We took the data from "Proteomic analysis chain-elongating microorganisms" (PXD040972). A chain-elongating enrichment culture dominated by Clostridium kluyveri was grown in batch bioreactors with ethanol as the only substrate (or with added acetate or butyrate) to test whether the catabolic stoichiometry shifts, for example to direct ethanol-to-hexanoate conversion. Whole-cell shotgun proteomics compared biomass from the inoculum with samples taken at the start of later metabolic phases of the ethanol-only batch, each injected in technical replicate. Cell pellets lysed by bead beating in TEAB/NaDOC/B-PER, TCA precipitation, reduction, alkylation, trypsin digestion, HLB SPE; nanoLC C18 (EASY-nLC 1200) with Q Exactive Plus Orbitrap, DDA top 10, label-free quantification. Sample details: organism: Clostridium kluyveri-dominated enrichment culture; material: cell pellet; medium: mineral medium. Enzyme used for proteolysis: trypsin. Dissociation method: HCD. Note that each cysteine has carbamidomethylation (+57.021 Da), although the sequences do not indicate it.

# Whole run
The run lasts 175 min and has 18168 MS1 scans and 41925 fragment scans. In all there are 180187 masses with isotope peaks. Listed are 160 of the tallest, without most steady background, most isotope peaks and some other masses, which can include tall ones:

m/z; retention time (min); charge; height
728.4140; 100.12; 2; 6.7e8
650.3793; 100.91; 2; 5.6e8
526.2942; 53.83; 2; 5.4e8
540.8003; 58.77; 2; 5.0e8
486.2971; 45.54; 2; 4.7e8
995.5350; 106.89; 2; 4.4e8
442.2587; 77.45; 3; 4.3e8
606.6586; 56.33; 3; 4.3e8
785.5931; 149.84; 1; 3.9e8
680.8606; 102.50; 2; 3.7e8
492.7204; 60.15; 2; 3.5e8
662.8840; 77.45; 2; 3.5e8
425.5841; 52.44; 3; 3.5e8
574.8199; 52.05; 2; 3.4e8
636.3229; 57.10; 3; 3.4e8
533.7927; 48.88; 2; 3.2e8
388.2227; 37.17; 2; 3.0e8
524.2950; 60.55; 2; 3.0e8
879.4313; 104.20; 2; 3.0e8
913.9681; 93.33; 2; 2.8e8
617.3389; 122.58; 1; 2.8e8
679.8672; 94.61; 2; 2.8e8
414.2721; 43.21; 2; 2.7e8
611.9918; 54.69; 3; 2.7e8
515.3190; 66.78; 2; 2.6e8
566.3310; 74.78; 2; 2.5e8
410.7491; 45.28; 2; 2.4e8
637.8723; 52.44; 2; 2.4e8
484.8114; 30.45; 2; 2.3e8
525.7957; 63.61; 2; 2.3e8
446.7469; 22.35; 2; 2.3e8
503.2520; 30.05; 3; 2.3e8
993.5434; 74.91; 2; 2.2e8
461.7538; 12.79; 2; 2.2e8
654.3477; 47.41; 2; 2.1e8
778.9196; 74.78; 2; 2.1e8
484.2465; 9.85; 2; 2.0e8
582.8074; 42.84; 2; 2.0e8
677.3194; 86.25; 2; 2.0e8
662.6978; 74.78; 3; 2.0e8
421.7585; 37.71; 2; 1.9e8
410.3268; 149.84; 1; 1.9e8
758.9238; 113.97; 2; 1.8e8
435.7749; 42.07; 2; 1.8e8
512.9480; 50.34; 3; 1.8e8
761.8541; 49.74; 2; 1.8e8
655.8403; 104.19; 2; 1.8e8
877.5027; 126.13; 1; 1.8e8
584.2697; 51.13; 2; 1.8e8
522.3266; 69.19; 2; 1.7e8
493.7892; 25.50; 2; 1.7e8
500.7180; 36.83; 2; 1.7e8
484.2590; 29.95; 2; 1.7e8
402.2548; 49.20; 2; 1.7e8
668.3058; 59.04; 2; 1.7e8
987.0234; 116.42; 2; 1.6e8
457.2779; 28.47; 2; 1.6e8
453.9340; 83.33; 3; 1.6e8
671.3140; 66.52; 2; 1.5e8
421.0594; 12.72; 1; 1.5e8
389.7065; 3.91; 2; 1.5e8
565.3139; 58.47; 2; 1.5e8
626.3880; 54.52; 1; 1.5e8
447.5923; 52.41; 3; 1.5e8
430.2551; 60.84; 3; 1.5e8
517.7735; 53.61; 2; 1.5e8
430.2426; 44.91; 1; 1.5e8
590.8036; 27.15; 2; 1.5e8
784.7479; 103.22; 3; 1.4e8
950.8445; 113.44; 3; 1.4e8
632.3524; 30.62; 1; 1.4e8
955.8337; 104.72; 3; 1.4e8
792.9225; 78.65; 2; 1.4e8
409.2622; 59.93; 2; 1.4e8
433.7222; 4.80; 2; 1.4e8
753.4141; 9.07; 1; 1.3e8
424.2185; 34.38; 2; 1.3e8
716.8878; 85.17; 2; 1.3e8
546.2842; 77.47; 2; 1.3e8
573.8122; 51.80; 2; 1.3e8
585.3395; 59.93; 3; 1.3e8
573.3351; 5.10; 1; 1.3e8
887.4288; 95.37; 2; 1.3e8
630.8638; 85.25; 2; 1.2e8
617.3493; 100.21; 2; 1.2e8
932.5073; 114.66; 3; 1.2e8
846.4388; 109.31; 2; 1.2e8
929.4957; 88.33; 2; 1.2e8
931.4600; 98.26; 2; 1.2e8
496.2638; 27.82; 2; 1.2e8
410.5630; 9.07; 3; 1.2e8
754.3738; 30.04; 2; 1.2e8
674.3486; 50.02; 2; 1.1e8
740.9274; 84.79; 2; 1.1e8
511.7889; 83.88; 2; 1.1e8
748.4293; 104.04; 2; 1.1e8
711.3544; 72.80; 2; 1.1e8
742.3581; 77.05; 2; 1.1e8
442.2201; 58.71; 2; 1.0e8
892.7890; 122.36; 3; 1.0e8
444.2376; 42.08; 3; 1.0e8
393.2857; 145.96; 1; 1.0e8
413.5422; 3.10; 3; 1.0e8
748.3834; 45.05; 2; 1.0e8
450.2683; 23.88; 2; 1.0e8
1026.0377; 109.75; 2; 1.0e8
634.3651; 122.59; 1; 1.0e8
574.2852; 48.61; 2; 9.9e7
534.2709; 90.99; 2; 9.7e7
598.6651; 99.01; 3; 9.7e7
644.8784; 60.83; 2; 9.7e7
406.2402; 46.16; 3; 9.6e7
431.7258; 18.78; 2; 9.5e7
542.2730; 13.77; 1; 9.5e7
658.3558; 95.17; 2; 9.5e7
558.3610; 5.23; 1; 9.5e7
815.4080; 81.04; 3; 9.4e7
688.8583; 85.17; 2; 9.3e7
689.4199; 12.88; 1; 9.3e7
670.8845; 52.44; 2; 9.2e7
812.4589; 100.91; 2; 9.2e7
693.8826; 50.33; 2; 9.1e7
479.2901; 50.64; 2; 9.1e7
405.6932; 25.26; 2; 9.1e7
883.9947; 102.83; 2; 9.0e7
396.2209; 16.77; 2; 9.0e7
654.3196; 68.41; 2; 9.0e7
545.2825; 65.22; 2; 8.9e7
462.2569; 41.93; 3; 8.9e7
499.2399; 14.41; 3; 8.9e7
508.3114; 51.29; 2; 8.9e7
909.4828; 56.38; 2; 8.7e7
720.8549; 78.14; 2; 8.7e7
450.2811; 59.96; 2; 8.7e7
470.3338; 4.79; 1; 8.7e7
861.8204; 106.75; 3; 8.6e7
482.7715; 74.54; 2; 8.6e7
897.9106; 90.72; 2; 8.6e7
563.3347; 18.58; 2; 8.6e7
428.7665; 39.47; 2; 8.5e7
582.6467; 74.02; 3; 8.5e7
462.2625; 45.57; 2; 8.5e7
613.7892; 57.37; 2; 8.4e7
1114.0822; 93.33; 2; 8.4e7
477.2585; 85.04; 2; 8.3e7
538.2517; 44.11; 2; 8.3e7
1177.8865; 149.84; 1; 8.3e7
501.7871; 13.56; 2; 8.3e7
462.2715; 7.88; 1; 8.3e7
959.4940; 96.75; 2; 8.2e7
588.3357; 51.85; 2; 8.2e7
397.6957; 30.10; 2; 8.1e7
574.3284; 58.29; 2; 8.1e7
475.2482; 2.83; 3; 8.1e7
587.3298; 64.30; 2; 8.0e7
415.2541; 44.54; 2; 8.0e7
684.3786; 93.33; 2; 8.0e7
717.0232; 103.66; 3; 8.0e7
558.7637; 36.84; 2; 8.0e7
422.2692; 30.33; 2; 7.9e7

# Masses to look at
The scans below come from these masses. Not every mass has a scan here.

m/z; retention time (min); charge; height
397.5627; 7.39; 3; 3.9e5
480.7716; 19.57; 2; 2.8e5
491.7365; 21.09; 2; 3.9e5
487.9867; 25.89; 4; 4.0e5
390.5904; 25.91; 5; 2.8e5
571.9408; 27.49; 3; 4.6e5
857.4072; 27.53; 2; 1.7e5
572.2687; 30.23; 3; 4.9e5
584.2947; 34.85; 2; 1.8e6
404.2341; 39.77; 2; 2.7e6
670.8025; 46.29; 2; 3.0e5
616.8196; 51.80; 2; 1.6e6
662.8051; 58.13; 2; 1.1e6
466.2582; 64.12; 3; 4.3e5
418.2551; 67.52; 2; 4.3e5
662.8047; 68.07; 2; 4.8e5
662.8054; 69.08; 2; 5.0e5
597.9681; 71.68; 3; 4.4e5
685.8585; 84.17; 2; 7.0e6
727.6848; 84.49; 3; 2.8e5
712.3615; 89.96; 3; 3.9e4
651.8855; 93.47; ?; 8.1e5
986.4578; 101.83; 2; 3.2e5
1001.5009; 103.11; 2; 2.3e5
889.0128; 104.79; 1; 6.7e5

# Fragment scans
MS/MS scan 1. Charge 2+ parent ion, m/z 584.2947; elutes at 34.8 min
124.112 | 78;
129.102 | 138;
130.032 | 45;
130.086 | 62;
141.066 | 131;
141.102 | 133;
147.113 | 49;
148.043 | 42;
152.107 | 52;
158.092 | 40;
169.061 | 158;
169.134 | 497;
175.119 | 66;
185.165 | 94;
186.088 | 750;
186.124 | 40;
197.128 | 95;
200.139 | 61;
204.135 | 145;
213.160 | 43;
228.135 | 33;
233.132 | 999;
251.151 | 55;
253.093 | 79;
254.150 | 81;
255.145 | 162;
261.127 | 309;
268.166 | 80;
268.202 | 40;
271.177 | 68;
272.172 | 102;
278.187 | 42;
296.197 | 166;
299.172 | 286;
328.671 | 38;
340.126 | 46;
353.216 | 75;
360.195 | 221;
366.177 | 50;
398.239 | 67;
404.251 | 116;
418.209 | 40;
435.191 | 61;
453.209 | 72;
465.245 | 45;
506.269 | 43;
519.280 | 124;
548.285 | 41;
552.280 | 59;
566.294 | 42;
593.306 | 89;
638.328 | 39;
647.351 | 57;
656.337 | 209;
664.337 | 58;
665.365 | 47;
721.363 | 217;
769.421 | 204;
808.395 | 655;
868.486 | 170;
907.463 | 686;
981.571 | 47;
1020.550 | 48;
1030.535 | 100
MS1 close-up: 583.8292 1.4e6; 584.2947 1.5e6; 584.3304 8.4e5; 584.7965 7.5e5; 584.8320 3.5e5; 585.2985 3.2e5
Identified fragments: y1 = 175.119; y2 = 272.172; y4 = 506.269; y5 = 593.306; y6 = 664.337; y7 = 721.363; y8 = 808.395; y9 = 907.463; y10 = 1020.550; b2 = 261.127; b3 = 360.195; y1-NH3 = 158.092; y2-NH3 = 255.145; y3-NH3 = 418.209; b2-CH4SO = 197.128; b3-CH4SO = 296.197; a2 = 233.132; internal IV-CO = 185.165; internal IV = 213.160
Plausible peptides: {"M[+15.9949]IVSGASAYPR": "99%"}

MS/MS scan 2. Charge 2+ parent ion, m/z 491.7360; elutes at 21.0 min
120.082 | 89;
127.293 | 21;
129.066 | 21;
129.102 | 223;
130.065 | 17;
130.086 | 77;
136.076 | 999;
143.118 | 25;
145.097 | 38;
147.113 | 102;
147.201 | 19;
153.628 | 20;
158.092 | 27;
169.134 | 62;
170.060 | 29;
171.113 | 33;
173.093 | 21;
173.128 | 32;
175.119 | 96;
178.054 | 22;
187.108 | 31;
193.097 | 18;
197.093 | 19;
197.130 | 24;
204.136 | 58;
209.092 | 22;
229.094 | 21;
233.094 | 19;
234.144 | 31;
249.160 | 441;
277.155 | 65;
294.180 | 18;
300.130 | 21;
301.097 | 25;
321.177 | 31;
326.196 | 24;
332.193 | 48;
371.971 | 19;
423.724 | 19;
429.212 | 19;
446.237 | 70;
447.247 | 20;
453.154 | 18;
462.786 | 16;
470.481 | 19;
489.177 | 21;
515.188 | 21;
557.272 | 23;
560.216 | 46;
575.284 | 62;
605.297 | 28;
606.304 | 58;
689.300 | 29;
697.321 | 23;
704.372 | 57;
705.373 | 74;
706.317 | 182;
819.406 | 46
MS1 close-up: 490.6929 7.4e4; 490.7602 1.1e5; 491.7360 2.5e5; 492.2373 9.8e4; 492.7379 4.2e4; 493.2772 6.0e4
Identified fragments: y1 = 147.113; y3 = 332.193; y4 = 446.237; y5 = 575.284; y6 = 706.317; y7 = 819.406; b2 = 277.155; y1-H2O = 129.102; y1-NH3 = 130.086; y4-NH3 = 429.212; y5-H2O = 557.272; y6-NH3 = 689.300; a2 = 249.160; internal NN = 229.094; internal NNA = 300.130; internal MENN = 489.177; imm. Y = 136.076
Plausible peptides: {"YLMENNAK": "99%"}

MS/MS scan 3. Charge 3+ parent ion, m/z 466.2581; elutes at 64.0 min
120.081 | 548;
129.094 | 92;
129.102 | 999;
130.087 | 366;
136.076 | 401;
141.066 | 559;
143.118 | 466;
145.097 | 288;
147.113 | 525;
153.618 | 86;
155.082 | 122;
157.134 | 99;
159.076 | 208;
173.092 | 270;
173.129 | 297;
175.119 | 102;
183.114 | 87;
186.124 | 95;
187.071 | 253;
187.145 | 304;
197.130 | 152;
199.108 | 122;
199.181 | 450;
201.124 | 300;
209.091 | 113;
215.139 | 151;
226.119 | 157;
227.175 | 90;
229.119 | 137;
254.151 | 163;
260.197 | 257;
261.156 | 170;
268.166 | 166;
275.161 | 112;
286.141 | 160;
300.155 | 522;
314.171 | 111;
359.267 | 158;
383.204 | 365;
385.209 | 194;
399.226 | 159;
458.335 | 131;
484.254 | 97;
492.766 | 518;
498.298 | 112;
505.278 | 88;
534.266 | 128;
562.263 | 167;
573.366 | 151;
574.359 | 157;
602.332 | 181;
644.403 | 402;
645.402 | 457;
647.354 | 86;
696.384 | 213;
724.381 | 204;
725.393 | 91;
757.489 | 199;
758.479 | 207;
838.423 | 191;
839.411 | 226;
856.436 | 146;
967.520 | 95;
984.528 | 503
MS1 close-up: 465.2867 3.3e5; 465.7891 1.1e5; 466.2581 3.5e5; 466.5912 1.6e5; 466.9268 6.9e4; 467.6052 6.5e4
Identified fragments: y1 = 147.113; y2 = 261.156; y4 = 505.278; y5 = 602.332; y8 = 984.528; y8++ = 492.766; b2 = 187.071; b3 = 300.155; y1-H2O = 129.102; y1-NH3 = 130.087; y8-NH3++ = 484.254; a2 = 159.076; internal PER = 383.204; internal PERPPF = 724.381; imm. F = 120.081
Plausible peptides: {"ADLIPERPPFNK": "95%"}

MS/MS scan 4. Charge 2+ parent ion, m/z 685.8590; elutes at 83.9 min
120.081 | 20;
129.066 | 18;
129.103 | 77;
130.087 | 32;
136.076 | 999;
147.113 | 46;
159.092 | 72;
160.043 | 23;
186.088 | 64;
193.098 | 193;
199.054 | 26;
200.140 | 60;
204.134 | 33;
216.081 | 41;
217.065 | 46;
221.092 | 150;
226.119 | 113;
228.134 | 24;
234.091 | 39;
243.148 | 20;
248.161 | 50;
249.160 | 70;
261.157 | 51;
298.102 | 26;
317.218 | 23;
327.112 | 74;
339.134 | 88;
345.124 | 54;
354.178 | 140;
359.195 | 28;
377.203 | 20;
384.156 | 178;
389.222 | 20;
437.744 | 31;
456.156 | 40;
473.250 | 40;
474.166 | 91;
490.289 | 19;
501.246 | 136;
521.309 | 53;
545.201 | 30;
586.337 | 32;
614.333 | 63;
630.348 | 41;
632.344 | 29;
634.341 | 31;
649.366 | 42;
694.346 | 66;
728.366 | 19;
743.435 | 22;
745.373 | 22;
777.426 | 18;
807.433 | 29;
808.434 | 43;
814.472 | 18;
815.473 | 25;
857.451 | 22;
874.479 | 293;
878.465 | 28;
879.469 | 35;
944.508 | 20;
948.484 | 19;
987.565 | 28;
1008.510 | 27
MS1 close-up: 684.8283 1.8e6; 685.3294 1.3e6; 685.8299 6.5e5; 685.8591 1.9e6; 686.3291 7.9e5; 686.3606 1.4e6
Identified fragments: y1 = 147.113; y2 = 261.157; y4 = 521.309; y5 = 649.366; y6 = 777.426; y7 = 874.479; y7++ = 437.744; y8 = 987.565; b2 = 221.092; b3 = 384.156; y1-H2O = 129.103; y1-NH3 = 130.087; y2-H2O = 243.148; y5-NH3 = 632.344; y7-NH3 = 857.451; a2 = 193.098; internal IN-CO = 200.140; internal PQ = 226.119; internal IN = 228.134; internal PQQ = 354.178; internal QFI = 389.222; internal PQQF = 501.246; internal PQQFI = 614.333; imm. F = 120.081; imm. Y = 136.076
Plausible peptides: {"GYYIPQQFINK": "99%"}

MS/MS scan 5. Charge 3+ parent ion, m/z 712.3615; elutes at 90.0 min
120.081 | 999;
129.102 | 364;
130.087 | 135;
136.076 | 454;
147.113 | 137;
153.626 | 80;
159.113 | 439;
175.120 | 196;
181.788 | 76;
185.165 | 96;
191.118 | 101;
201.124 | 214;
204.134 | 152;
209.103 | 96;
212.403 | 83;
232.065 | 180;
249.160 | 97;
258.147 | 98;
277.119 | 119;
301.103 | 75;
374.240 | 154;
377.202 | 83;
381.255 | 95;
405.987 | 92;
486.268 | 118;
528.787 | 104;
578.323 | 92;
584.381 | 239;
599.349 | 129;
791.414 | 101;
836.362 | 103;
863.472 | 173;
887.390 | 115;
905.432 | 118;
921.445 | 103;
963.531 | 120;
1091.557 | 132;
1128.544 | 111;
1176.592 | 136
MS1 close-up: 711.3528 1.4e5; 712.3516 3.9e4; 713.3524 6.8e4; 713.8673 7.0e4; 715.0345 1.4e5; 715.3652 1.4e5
Identified fragments: no ion series assigned
Plausible peptides: not identified

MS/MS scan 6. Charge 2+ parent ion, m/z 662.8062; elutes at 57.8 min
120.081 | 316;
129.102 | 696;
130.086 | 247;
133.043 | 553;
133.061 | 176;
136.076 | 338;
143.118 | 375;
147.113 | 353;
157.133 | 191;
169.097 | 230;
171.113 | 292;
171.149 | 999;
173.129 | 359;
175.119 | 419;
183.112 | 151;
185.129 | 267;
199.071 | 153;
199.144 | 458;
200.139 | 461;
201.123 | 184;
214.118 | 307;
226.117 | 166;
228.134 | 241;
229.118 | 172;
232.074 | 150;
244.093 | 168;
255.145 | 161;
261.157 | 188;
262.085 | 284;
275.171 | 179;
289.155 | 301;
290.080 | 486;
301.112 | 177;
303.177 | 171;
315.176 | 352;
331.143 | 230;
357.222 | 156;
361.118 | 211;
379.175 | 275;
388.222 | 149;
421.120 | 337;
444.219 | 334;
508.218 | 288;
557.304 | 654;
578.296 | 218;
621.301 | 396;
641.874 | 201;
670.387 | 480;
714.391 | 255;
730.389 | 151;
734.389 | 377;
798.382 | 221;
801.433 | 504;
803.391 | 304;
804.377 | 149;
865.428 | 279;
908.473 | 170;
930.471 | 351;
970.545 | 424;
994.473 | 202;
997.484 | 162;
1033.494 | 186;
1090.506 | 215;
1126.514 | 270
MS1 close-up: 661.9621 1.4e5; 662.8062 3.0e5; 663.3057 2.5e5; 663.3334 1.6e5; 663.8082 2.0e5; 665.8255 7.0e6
Identified fragments: y1 = 175.119; y3 = 379.175; y4 = 508.218; y5 = 621.301; y6 = 734.389; y7 = 865.428; y8 = 994.473; b2 = 171.113; b3 = 331.143; y3-CH4SO = 315.176; y4-CH4SO = 444.219; y5-CH4SO = 557.304; y6-CH4SO = 670.387; y7-CH4SO = 801.433; y8-CH4SO = 930.471; y9-CH4SO = 1090.506; a2 = 143.118; imm. C(cam) = 133.043
Plausible peptides: {"VACEMLIEGM[+15.9949]R": "99%"}

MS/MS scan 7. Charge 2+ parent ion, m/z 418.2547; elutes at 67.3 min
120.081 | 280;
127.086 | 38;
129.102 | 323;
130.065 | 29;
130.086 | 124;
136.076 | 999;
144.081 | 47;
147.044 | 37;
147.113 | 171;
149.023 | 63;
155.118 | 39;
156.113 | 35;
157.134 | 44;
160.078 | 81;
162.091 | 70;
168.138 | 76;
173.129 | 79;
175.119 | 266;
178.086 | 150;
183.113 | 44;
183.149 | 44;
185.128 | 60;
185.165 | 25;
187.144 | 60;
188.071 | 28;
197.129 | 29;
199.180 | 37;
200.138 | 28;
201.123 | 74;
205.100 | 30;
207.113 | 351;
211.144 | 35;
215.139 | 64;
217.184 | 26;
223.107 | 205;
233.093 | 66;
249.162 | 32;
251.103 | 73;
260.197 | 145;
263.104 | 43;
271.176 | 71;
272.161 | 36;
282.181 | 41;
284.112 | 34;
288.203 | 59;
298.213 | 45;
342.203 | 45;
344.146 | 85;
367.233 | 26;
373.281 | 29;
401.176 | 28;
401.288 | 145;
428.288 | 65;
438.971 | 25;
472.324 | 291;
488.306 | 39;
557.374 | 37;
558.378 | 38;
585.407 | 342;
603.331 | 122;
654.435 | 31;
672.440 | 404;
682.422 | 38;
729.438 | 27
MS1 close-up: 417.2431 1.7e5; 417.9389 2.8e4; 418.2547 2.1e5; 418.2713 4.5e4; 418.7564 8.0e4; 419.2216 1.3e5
Identified fragments: y1 = 175.119; y2 = 288.203; y3 = 401.288; y4 = 472.324; y5 = 585.407; y6 = 672.440; b2 = 251.103; y2-NH3 = 271.176; y6-H2O = 654.435; b2-H2O = 233.093; a2 = 223.107; internal LA-CO = 157.134; internal SL-CO = 173.129; internal SL-H2O = 183.113; internal LA = 185.128; internal SL = 201.123; internal SLA = 272.161; internal LAL = 298.213; imm. Y = 136.076
Plausible peptides: {"YSLALIR": "99%"}

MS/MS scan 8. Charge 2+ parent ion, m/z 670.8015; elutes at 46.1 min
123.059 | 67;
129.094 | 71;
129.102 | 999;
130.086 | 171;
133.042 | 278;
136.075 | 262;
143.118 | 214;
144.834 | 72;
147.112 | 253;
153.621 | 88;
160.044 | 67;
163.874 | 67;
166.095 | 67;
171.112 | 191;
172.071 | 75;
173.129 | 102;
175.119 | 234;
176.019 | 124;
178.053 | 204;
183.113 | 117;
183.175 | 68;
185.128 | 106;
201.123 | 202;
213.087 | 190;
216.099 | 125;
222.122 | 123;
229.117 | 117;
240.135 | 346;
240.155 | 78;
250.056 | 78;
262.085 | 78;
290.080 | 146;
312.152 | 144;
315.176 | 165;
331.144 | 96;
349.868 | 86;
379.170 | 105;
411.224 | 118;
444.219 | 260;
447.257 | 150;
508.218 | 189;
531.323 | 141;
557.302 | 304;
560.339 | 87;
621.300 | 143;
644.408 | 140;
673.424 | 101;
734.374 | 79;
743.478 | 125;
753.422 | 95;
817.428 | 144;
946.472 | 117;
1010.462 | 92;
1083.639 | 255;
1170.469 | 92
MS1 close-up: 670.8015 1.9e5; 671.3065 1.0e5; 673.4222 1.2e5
Relative to scan 6, the neutral mass is about 15.99 Da heavier. Shared peaks include scan 6's b2, b3, y1, y3, y4, y5 and y6. Shifted by that mass: that scan's y8 to 1010.462.
Identified fragments: y1 = 175.119; y3 = 379.170; y4 = 508.218; y5 = 621.300; y6 = 734.374; y8 = 1010.462; b2 = 171.112; b3 = 331.144; y3-CH4SO = 315.176; y4-CH4SO = 444.219; y5-CH4SO = 557.302; a2 = 143.118; imm. C(cam) = 133.042
Plausible peptides: {"VACEM[+15.9949]LIEGM[+15.9949]R": "99%"}

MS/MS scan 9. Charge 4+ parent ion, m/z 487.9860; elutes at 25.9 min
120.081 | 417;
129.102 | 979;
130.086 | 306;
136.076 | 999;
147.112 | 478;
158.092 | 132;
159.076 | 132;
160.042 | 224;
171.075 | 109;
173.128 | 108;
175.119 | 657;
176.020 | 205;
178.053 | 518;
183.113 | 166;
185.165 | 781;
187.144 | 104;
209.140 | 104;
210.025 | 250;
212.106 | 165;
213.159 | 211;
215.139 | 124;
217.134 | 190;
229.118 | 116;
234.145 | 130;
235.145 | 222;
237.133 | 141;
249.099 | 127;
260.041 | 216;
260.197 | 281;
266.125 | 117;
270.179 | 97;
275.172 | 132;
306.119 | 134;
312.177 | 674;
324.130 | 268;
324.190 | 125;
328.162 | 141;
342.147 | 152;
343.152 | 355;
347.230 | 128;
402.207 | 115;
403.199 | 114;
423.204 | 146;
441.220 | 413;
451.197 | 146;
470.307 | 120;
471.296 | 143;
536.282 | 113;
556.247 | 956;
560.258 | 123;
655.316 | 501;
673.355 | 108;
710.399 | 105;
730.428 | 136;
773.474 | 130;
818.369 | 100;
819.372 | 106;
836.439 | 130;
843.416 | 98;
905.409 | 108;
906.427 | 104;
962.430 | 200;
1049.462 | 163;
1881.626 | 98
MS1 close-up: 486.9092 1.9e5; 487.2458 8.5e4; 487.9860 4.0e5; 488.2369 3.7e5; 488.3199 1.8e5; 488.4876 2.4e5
Identified fragments: y1 = 175.119; y2 = 312.177; y3 = 441.220; y4 = 556.247; y5 = 655.316; y5++ = 328.162; y7 = 905.409; y8 = 962.430; y9 = 1049.462; b2 = 213.159; b3 = 270.179; b5 = 536.282; b15++ = 819.372; y1-NH3 = 158.092; y3-H2O++ = 212.106; a2 = 185.165; internal HV-CO = 209.140; internal HV = 237.133; internal HQ = 266.125; internal GEH-H2O = 306.119; internal GEH = 324.130; imm. Y = 136.076
Plausible peptides: {"VLGEHVHQSGSYVDEHR": "99%"}

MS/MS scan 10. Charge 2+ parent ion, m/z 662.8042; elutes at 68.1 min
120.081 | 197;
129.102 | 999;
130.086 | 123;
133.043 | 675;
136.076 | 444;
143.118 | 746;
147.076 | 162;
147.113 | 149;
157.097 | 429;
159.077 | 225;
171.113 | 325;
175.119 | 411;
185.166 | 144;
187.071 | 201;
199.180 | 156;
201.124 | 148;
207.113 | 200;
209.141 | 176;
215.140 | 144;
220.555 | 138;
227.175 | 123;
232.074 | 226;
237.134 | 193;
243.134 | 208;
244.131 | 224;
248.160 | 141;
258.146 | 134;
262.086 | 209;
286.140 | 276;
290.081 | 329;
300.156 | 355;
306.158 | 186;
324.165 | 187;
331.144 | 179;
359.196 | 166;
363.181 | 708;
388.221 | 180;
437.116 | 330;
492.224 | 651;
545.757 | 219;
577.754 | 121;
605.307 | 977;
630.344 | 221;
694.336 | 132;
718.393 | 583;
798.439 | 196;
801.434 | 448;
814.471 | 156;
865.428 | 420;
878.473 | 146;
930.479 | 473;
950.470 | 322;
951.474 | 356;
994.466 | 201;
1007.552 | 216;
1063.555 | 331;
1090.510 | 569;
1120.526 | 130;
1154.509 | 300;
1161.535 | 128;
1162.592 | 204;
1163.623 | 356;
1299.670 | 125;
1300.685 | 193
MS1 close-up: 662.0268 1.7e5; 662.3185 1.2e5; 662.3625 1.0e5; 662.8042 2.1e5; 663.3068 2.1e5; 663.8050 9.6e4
Same precursor as scan 6, but 10 min later. A modification may sit on another residue here, which would move the fragments between the two sites. The peaks in common include scan 6's b2, b3, y1, y7 and y8.
Identified fragments: y1 = 175.119; y2 = 306.158; y3 = 363.181; y4 = 492.224; y5 = 605.307; y6 = 718.393; y7 = 865.428; y8 = 994.466; y9 = 1154.509; y9++ = 577.754; b2 = 171.113; b3 = 331.144; y7-CH4SO = 801.434; y8-CH4SO = 930.479; y9-CH4SO = 1090.510; y9-CH4SO++ = 545.757; y10-CH4SO = 1161.535; a2 = 143.118; internal IEG = 300.156; internal CEM[+15.9949] = 437.116; imm. C(cam) = 133.043
Plausible peptides: {"VACEM[+15.9949]LIEGMR": "99%"}

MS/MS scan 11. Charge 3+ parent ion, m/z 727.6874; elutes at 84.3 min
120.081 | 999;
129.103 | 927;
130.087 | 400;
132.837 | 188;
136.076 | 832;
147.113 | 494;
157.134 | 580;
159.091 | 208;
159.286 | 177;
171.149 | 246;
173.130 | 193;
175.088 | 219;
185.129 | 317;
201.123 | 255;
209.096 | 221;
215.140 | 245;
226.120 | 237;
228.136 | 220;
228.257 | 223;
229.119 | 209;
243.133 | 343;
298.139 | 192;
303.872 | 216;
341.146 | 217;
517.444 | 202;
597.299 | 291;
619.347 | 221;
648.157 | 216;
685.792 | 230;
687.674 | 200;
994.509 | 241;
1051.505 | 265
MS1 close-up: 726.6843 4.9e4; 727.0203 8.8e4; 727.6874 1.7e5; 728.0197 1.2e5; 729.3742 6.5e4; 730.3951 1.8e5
Identified fragments: no ion series assigned
Plausible peptides: not identified

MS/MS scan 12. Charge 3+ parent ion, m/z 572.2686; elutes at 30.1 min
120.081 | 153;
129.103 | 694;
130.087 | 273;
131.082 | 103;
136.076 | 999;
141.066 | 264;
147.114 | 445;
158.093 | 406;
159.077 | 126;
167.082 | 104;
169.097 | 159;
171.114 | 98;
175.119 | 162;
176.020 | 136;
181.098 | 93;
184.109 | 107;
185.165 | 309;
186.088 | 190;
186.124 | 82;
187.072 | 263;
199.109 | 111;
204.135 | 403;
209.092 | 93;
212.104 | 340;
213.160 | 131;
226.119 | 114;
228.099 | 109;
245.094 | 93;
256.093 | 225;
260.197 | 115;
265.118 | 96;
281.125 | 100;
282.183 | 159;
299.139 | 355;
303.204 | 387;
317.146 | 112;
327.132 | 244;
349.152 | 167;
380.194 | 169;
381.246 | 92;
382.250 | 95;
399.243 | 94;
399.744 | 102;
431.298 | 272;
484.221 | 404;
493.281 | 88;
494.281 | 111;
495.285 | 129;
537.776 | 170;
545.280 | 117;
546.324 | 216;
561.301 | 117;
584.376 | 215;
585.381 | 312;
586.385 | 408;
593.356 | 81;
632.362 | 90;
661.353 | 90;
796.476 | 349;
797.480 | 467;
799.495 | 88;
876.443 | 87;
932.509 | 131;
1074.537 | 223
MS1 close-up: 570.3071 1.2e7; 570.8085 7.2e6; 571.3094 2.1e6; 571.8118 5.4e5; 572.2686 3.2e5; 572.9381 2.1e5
Identified fragments: y1 = 147.114; y3 = 303.204; y4 = 431.298; y5 = 546.324; y6 = 661.353; y8 = 876.443; y10 = 1074.537; y10++ = 537.776; b2 = 186.088; b3 = 349.152; y1-H2O = 129.103; y1-NH3 = 130.087; a2 = 158.093; internal TNT = 317.146; imm. Y = 136.076
Plausible peptides: {"NAYYEPTNTDN[+0.9840]KGVK": "98%"}

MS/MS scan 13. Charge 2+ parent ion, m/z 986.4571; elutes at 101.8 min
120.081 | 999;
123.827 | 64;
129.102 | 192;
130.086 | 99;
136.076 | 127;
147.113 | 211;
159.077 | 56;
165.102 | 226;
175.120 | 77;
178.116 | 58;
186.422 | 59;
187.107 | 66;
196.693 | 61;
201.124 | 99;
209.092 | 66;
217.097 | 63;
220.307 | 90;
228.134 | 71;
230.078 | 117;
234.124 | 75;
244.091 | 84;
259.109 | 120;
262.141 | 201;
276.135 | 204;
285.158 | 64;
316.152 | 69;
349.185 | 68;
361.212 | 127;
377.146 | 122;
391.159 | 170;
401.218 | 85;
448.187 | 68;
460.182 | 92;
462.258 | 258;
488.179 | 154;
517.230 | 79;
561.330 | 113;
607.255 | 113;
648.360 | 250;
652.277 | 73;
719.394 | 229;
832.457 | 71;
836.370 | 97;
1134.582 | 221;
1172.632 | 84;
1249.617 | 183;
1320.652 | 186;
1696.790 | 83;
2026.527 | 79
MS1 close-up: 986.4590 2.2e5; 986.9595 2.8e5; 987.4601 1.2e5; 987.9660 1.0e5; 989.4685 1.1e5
Identified fragments: y1 = 147.113; y2 = 262.141; y3 = 361.212; y4 = 462.258; y5 = 561.330; y6 = 648.360; y7 = 719.394; y11 = 1134.582; y12 = 1249.617; y13 = 1320.652; y16 = 1696.790; b2 = 276.135; b3 = 391.159; b5 = 652.277; y1-H2O = 129.102; y1-NH3 = 130.086; b2-NH3 = 259.109; b4-NH3 = 488.179; internal AS = 159.077; internal SV = 187.107; internal VT = 201.124; internal NI = 228.134; internal DN = 230.078; internal QD = 244.091; internal TVD = 316.152; internal DNF = 377.146; internal DNFA = 448.187; imm. F = 120.081
Plausible peptides: {"FQDNFADGMNIASVTVDK": "99%"}

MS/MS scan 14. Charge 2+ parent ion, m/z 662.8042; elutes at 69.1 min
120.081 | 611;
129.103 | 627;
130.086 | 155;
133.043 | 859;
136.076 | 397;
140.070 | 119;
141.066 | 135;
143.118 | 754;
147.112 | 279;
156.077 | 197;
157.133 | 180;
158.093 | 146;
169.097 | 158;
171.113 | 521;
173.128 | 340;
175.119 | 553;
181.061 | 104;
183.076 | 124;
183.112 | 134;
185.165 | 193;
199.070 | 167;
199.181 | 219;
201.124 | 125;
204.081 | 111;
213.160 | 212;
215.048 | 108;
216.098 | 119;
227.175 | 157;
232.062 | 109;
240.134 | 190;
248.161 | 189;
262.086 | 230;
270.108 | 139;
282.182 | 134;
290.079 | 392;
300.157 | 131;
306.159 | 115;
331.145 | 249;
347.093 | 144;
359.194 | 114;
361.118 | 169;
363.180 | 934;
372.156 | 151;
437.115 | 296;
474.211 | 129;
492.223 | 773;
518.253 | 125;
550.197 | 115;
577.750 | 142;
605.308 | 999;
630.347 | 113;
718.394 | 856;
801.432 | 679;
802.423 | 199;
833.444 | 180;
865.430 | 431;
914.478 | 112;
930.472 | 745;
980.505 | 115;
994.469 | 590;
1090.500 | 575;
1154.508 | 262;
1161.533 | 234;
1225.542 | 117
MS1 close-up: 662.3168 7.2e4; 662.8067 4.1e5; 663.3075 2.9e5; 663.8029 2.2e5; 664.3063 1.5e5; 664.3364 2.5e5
The same precursor as scan 10. The peaks in common include that scan's y3, y4, y5, y6, y7, y8, y9 and y9++.
Identified fragments: y1 = 175.119; y2 = 306.159; y3 = 363.180; y4 = 492.223; y5 = 605.308; y6 = 718.394; y7 = 865.430; y8 = 994.469; y9 = 1154.508; y9++ = 577.750; y10 = 1225.542; b2 = 171.113; b3 = 331.145; y1-NH3 = 158.093; y4-H2O = 474.211; y7-CH4SO = 801.432; y8-CH4SO = 930.472; y9-CH4SO = 1090.500; y10-CH4SO = 1161.533; a2 = 143.118; internal IEG = 300.157; internal ACE = 361.118; internal CEM[+15.9949] = 437.115; internal CEM[+15.9949]L = 550.197; imm. C(cam) = 133.043
Plausible peptides: {"VACEM[+15.9949]LIEGMR": "99%"}

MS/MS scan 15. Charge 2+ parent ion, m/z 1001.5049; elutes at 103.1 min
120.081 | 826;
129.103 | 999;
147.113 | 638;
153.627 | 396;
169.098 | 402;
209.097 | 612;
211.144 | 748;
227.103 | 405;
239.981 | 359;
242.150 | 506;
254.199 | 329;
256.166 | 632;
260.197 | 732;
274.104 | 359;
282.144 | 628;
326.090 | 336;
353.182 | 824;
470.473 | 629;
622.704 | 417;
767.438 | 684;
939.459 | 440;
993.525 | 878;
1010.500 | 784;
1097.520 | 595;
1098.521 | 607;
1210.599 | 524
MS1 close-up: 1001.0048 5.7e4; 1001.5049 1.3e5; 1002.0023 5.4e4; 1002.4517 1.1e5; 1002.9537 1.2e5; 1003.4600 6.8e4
Identified fragments: y8 = 939.459; y9 = 1010.500; y10 = 1097.520; y11 = 1210.599; b3 = 256.166; imm. F = 120.081; y10 isotope = 1098.521
Plausible peptides: {"AALATESFLSAASFQETTR selected as M+1": "90%"}

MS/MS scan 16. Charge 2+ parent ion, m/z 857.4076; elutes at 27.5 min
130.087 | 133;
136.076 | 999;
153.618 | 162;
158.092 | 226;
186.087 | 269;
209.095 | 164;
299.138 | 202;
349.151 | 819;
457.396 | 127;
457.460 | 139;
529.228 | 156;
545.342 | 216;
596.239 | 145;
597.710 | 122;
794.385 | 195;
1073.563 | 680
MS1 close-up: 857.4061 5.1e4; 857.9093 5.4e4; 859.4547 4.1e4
Compared with scan 12, this peptide measures about 0.98 Da lighter. Recurring here: that scan's b2 and b3. Shifted by that mass: that scan's y5 to 545.342, y10 to 1073.563.
Identified fragments: y5 = 545.342; y10 = 1073.563; b2 = 186.087; b3 = 349.151; y1-NH3 = 130.087; a2 = 158.092; internal PTNTD = 529.228; imm. Y = 136.076
Plausible peptides: {"NAYYEPTNTDNKGVK": "90%"}

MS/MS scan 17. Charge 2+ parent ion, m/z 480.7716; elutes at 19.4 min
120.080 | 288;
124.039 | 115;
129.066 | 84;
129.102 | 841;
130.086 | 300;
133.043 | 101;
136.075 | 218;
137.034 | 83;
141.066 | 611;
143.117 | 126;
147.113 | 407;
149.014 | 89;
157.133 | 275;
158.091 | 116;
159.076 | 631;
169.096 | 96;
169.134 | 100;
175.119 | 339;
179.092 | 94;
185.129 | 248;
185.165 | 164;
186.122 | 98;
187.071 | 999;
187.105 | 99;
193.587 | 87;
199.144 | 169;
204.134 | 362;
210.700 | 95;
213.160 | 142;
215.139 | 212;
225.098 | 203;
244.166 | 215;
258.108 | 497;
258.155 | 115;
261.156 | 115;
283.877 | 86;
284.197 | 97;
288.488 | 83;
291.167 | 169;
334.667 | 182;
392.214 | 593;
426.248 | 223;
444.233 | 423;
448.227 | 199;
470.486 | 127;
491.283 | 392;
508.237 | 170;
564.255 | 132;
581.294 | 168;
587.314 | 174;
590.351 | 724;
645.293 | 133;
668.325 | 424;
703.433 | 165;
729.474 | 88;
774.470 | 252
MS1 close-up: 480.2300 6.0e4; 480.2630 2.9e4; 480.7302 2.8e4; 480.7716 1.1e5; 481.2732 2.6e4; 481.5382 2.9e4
Identified fragments: y1 = 147.113; y2 = 204.134; y3 = 291.167; y4 = 392.214; y5 = 491.283; y6 = 590.351; y7 = 703.433; y8 = 774.470; b2 = 187.071; b3 = 258.108; y1-H2O = 129.102; y1-NH3 = 130.086; y2-H2O = 186.122; y2-NH3 = 187.105; a2 = 159.076; internal AI-CO = 157.133; internal AI = 185.129; internal IV-CO = 185.165; internal VV = 199.144; internal IV = 213.160; internal AIV = 284.197
Plausible peptides: {"GEAIVVTSGK": "99%"}

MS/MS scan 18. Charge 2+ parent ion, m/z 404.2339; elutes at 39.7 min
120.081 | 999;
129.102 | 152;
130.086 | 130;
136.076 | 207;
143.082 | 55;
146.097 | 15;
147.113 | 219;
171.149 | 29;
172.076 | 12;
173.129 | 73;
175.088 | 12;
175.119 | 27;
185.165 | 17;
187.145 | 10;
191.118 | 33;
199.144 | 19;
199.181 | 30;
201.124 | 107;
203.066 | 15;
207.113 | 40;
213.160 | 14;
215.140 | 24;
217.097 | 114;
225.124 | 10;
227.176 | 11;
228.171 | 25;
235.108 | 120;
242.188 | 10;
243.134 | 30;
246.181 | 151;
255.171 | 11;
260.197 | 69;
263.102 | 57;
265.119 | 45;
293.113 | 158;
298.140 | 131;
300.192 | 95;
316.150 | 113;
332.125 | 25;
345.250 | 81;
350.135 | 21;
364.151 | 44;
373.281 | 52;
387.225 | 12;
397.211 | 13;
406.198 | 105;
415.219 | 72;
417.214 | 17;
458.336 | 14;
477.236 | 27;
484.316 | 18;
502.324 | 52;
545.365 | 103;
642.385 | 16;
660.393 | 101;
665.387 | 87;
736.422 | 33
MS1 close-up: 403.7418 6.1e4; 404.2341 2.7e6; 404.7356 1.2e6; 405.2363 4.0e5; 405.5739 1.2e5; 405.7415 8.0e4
Identified fragments: y1 = 147.113; y2 = 246.181; y3 = 345.250; y4 = 458.336; y5 = 545.365; y6 = 660.393; b2 = 263.102; b3 = 350.135; y1-H2O = 129.102; y1-NH3 = 130.086; y2-H2O = 228.171; y6-H2O = 642.385; b3-H2O = 332.125; a2 = 235.108; internal VV-CO = 171.149; internal SI-CO = 173.129; internal IV-CO = 185.165; internal VV = 199.144; internal SI = 201.124; internal DS = 203.066; internal IV = 213.160; internal DSI-H2O = 298.140; internal SIV = 300.192; internal DSI = 316.150; internal DSIV = 415.219; imm. F = 120.081
Plausible peptides: {"FDSIVVK": "95%"}

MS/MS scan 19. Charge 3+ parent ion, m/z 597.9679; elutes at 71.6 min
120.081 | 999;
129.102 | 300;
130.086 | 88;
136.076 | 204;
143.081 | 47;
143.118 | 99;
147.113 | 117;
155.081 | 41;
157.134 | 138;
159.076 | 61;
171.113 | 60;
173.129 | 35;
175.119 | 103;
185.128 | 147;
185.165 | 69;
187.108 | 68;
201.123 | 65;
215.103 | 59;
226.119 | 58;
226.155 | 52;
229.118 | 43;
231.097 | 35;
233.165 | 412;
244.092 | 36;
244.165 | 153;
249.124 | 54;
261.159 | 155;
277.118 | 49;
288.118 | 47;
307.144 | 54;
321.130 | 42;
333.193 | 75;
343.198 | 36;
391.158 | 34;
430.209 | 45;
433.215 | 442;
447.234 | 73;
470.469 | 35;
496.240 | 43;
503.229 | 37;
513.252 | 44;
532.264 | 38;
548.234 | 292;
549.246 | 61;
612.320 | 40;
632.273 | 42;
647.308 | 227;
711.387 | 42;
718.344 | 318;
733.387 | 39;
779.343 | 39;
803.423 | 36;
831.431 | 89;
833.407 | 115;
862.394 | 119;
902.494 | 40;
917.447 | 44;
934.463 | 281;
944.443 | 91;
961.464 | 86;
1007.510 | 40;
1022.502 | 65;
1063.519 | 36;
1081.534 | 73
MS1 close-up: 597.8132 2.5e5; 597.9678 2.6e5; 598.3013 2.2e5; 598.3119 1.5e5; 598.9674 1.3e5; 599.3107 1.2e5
Identified fragments: y1 = 175.119; y4 = 433.215; y6 = 647.308; y7 = 718.344; y8 = 831.431; b2 = 215.103; b3 = 343.198; b7 = 862.394; b8 = 961.464; b8-NH3 = 944.443; a2 = 187.108; internal AV-CO = 143.118; internal LA-CO = 157.134; internal AV = 171.113; internal LA = 185.128; internal EV-CO = 201.123; internal EV = 229.118; internal NE = 244.092; internal EF-CO = 249.124; internal EF = 277.118; imm. F = 120.081
Plausible peptides: {"VDKNEFEVLAVDGNSR": "99%"}

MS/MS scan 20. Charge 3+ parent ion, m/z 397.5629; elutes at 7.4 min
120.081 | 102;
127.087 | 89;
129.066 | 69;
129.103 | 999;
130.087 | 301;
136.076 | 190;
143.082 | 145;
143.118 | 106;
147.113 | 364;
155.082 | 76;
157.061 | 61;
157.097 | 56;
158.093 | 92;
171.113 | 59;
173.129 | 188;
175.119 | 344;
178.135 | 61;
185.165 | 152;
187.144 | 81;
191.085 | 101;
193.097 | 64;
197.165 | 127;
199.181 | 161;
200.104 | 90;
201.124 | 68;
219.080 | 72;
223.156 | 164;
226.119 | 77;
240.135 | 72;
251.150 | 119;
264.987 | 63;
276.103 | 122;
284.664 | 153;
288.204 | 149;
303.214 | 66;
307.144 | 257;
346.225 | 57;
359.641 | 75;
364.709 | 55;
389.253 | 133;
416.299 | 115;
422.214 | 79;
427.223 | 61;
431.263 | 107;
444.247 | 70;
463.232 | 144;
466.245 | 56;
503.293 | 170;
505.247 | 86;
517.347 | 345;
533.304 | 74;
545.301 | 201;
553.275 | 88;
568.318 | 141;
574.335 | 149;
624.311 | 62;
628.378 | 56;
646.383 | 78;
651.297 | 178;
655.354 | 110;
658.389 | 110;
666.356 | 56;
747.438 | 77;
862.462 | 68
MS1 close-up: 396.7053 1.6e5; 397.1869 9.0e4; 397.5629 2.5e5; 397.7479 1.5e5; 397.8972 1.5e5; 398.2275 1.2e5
Identified fragments: y1 = 147.113; y2 = 303.214; y3 = 416.299; y4 = 517.347; y5 = 646.383; y6 = 747.438; y7 = 862.462; b4 = 444.247; y1-H2O = 129.103; y1-NH3 = 130.087; y5-H2O = 628.378; y8-H2O++ = 466.245; b4-NH3 = 427.223
Plausible peptides: {"KISDTETIRK": "99%"}

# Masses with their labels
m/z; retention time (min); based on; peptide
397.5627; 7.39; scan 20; KISDTETIRK
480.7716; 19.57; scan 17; GEAIVVTSGK
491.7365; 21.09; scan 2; YLMENNAK
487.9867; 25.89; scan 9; VLGEHVHQSGSYVDEHR
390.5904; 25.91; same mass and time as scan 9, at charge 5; VLGEHVHQSGSYVDEHR
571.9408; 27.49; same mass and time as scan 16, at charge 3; NAYYEPTNTDNKGVK
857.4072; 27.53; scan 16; NAYYEPTNTDNKGVK
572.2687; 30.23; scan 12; NAYYEPTNTDN[+0.9840]KGVK
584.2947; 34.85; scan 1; M[+15.9949]IVSGASAYPR
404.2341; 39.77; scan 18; FDSIVVK
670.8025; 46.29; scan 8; VACEM[+15.9949]LIEGM[+15.9949]R
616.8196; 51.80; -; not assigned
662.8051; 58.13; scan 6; VACEMLIEGM[+15.9949]R
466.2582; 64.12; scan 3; ADLIPERPPFNK
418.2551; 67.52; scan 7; YSLALIR
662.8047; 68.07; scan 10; VACEM[+15.9949]LIEGMR
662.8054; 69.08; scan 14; VACEM[+15.9949]LIEGMR
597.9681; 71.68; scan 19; VDKNEFEVLAVDGNSR
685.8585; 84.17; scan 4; GYYIPQQFINK
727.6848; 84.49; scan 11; not assigned
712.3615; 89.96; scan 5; not assigned
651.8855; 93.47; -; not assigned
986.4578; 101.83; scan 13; FQDNFADGMNIASVTVDK
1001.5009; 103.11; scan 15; AALATESFLSAASFQETTR selected as M+1
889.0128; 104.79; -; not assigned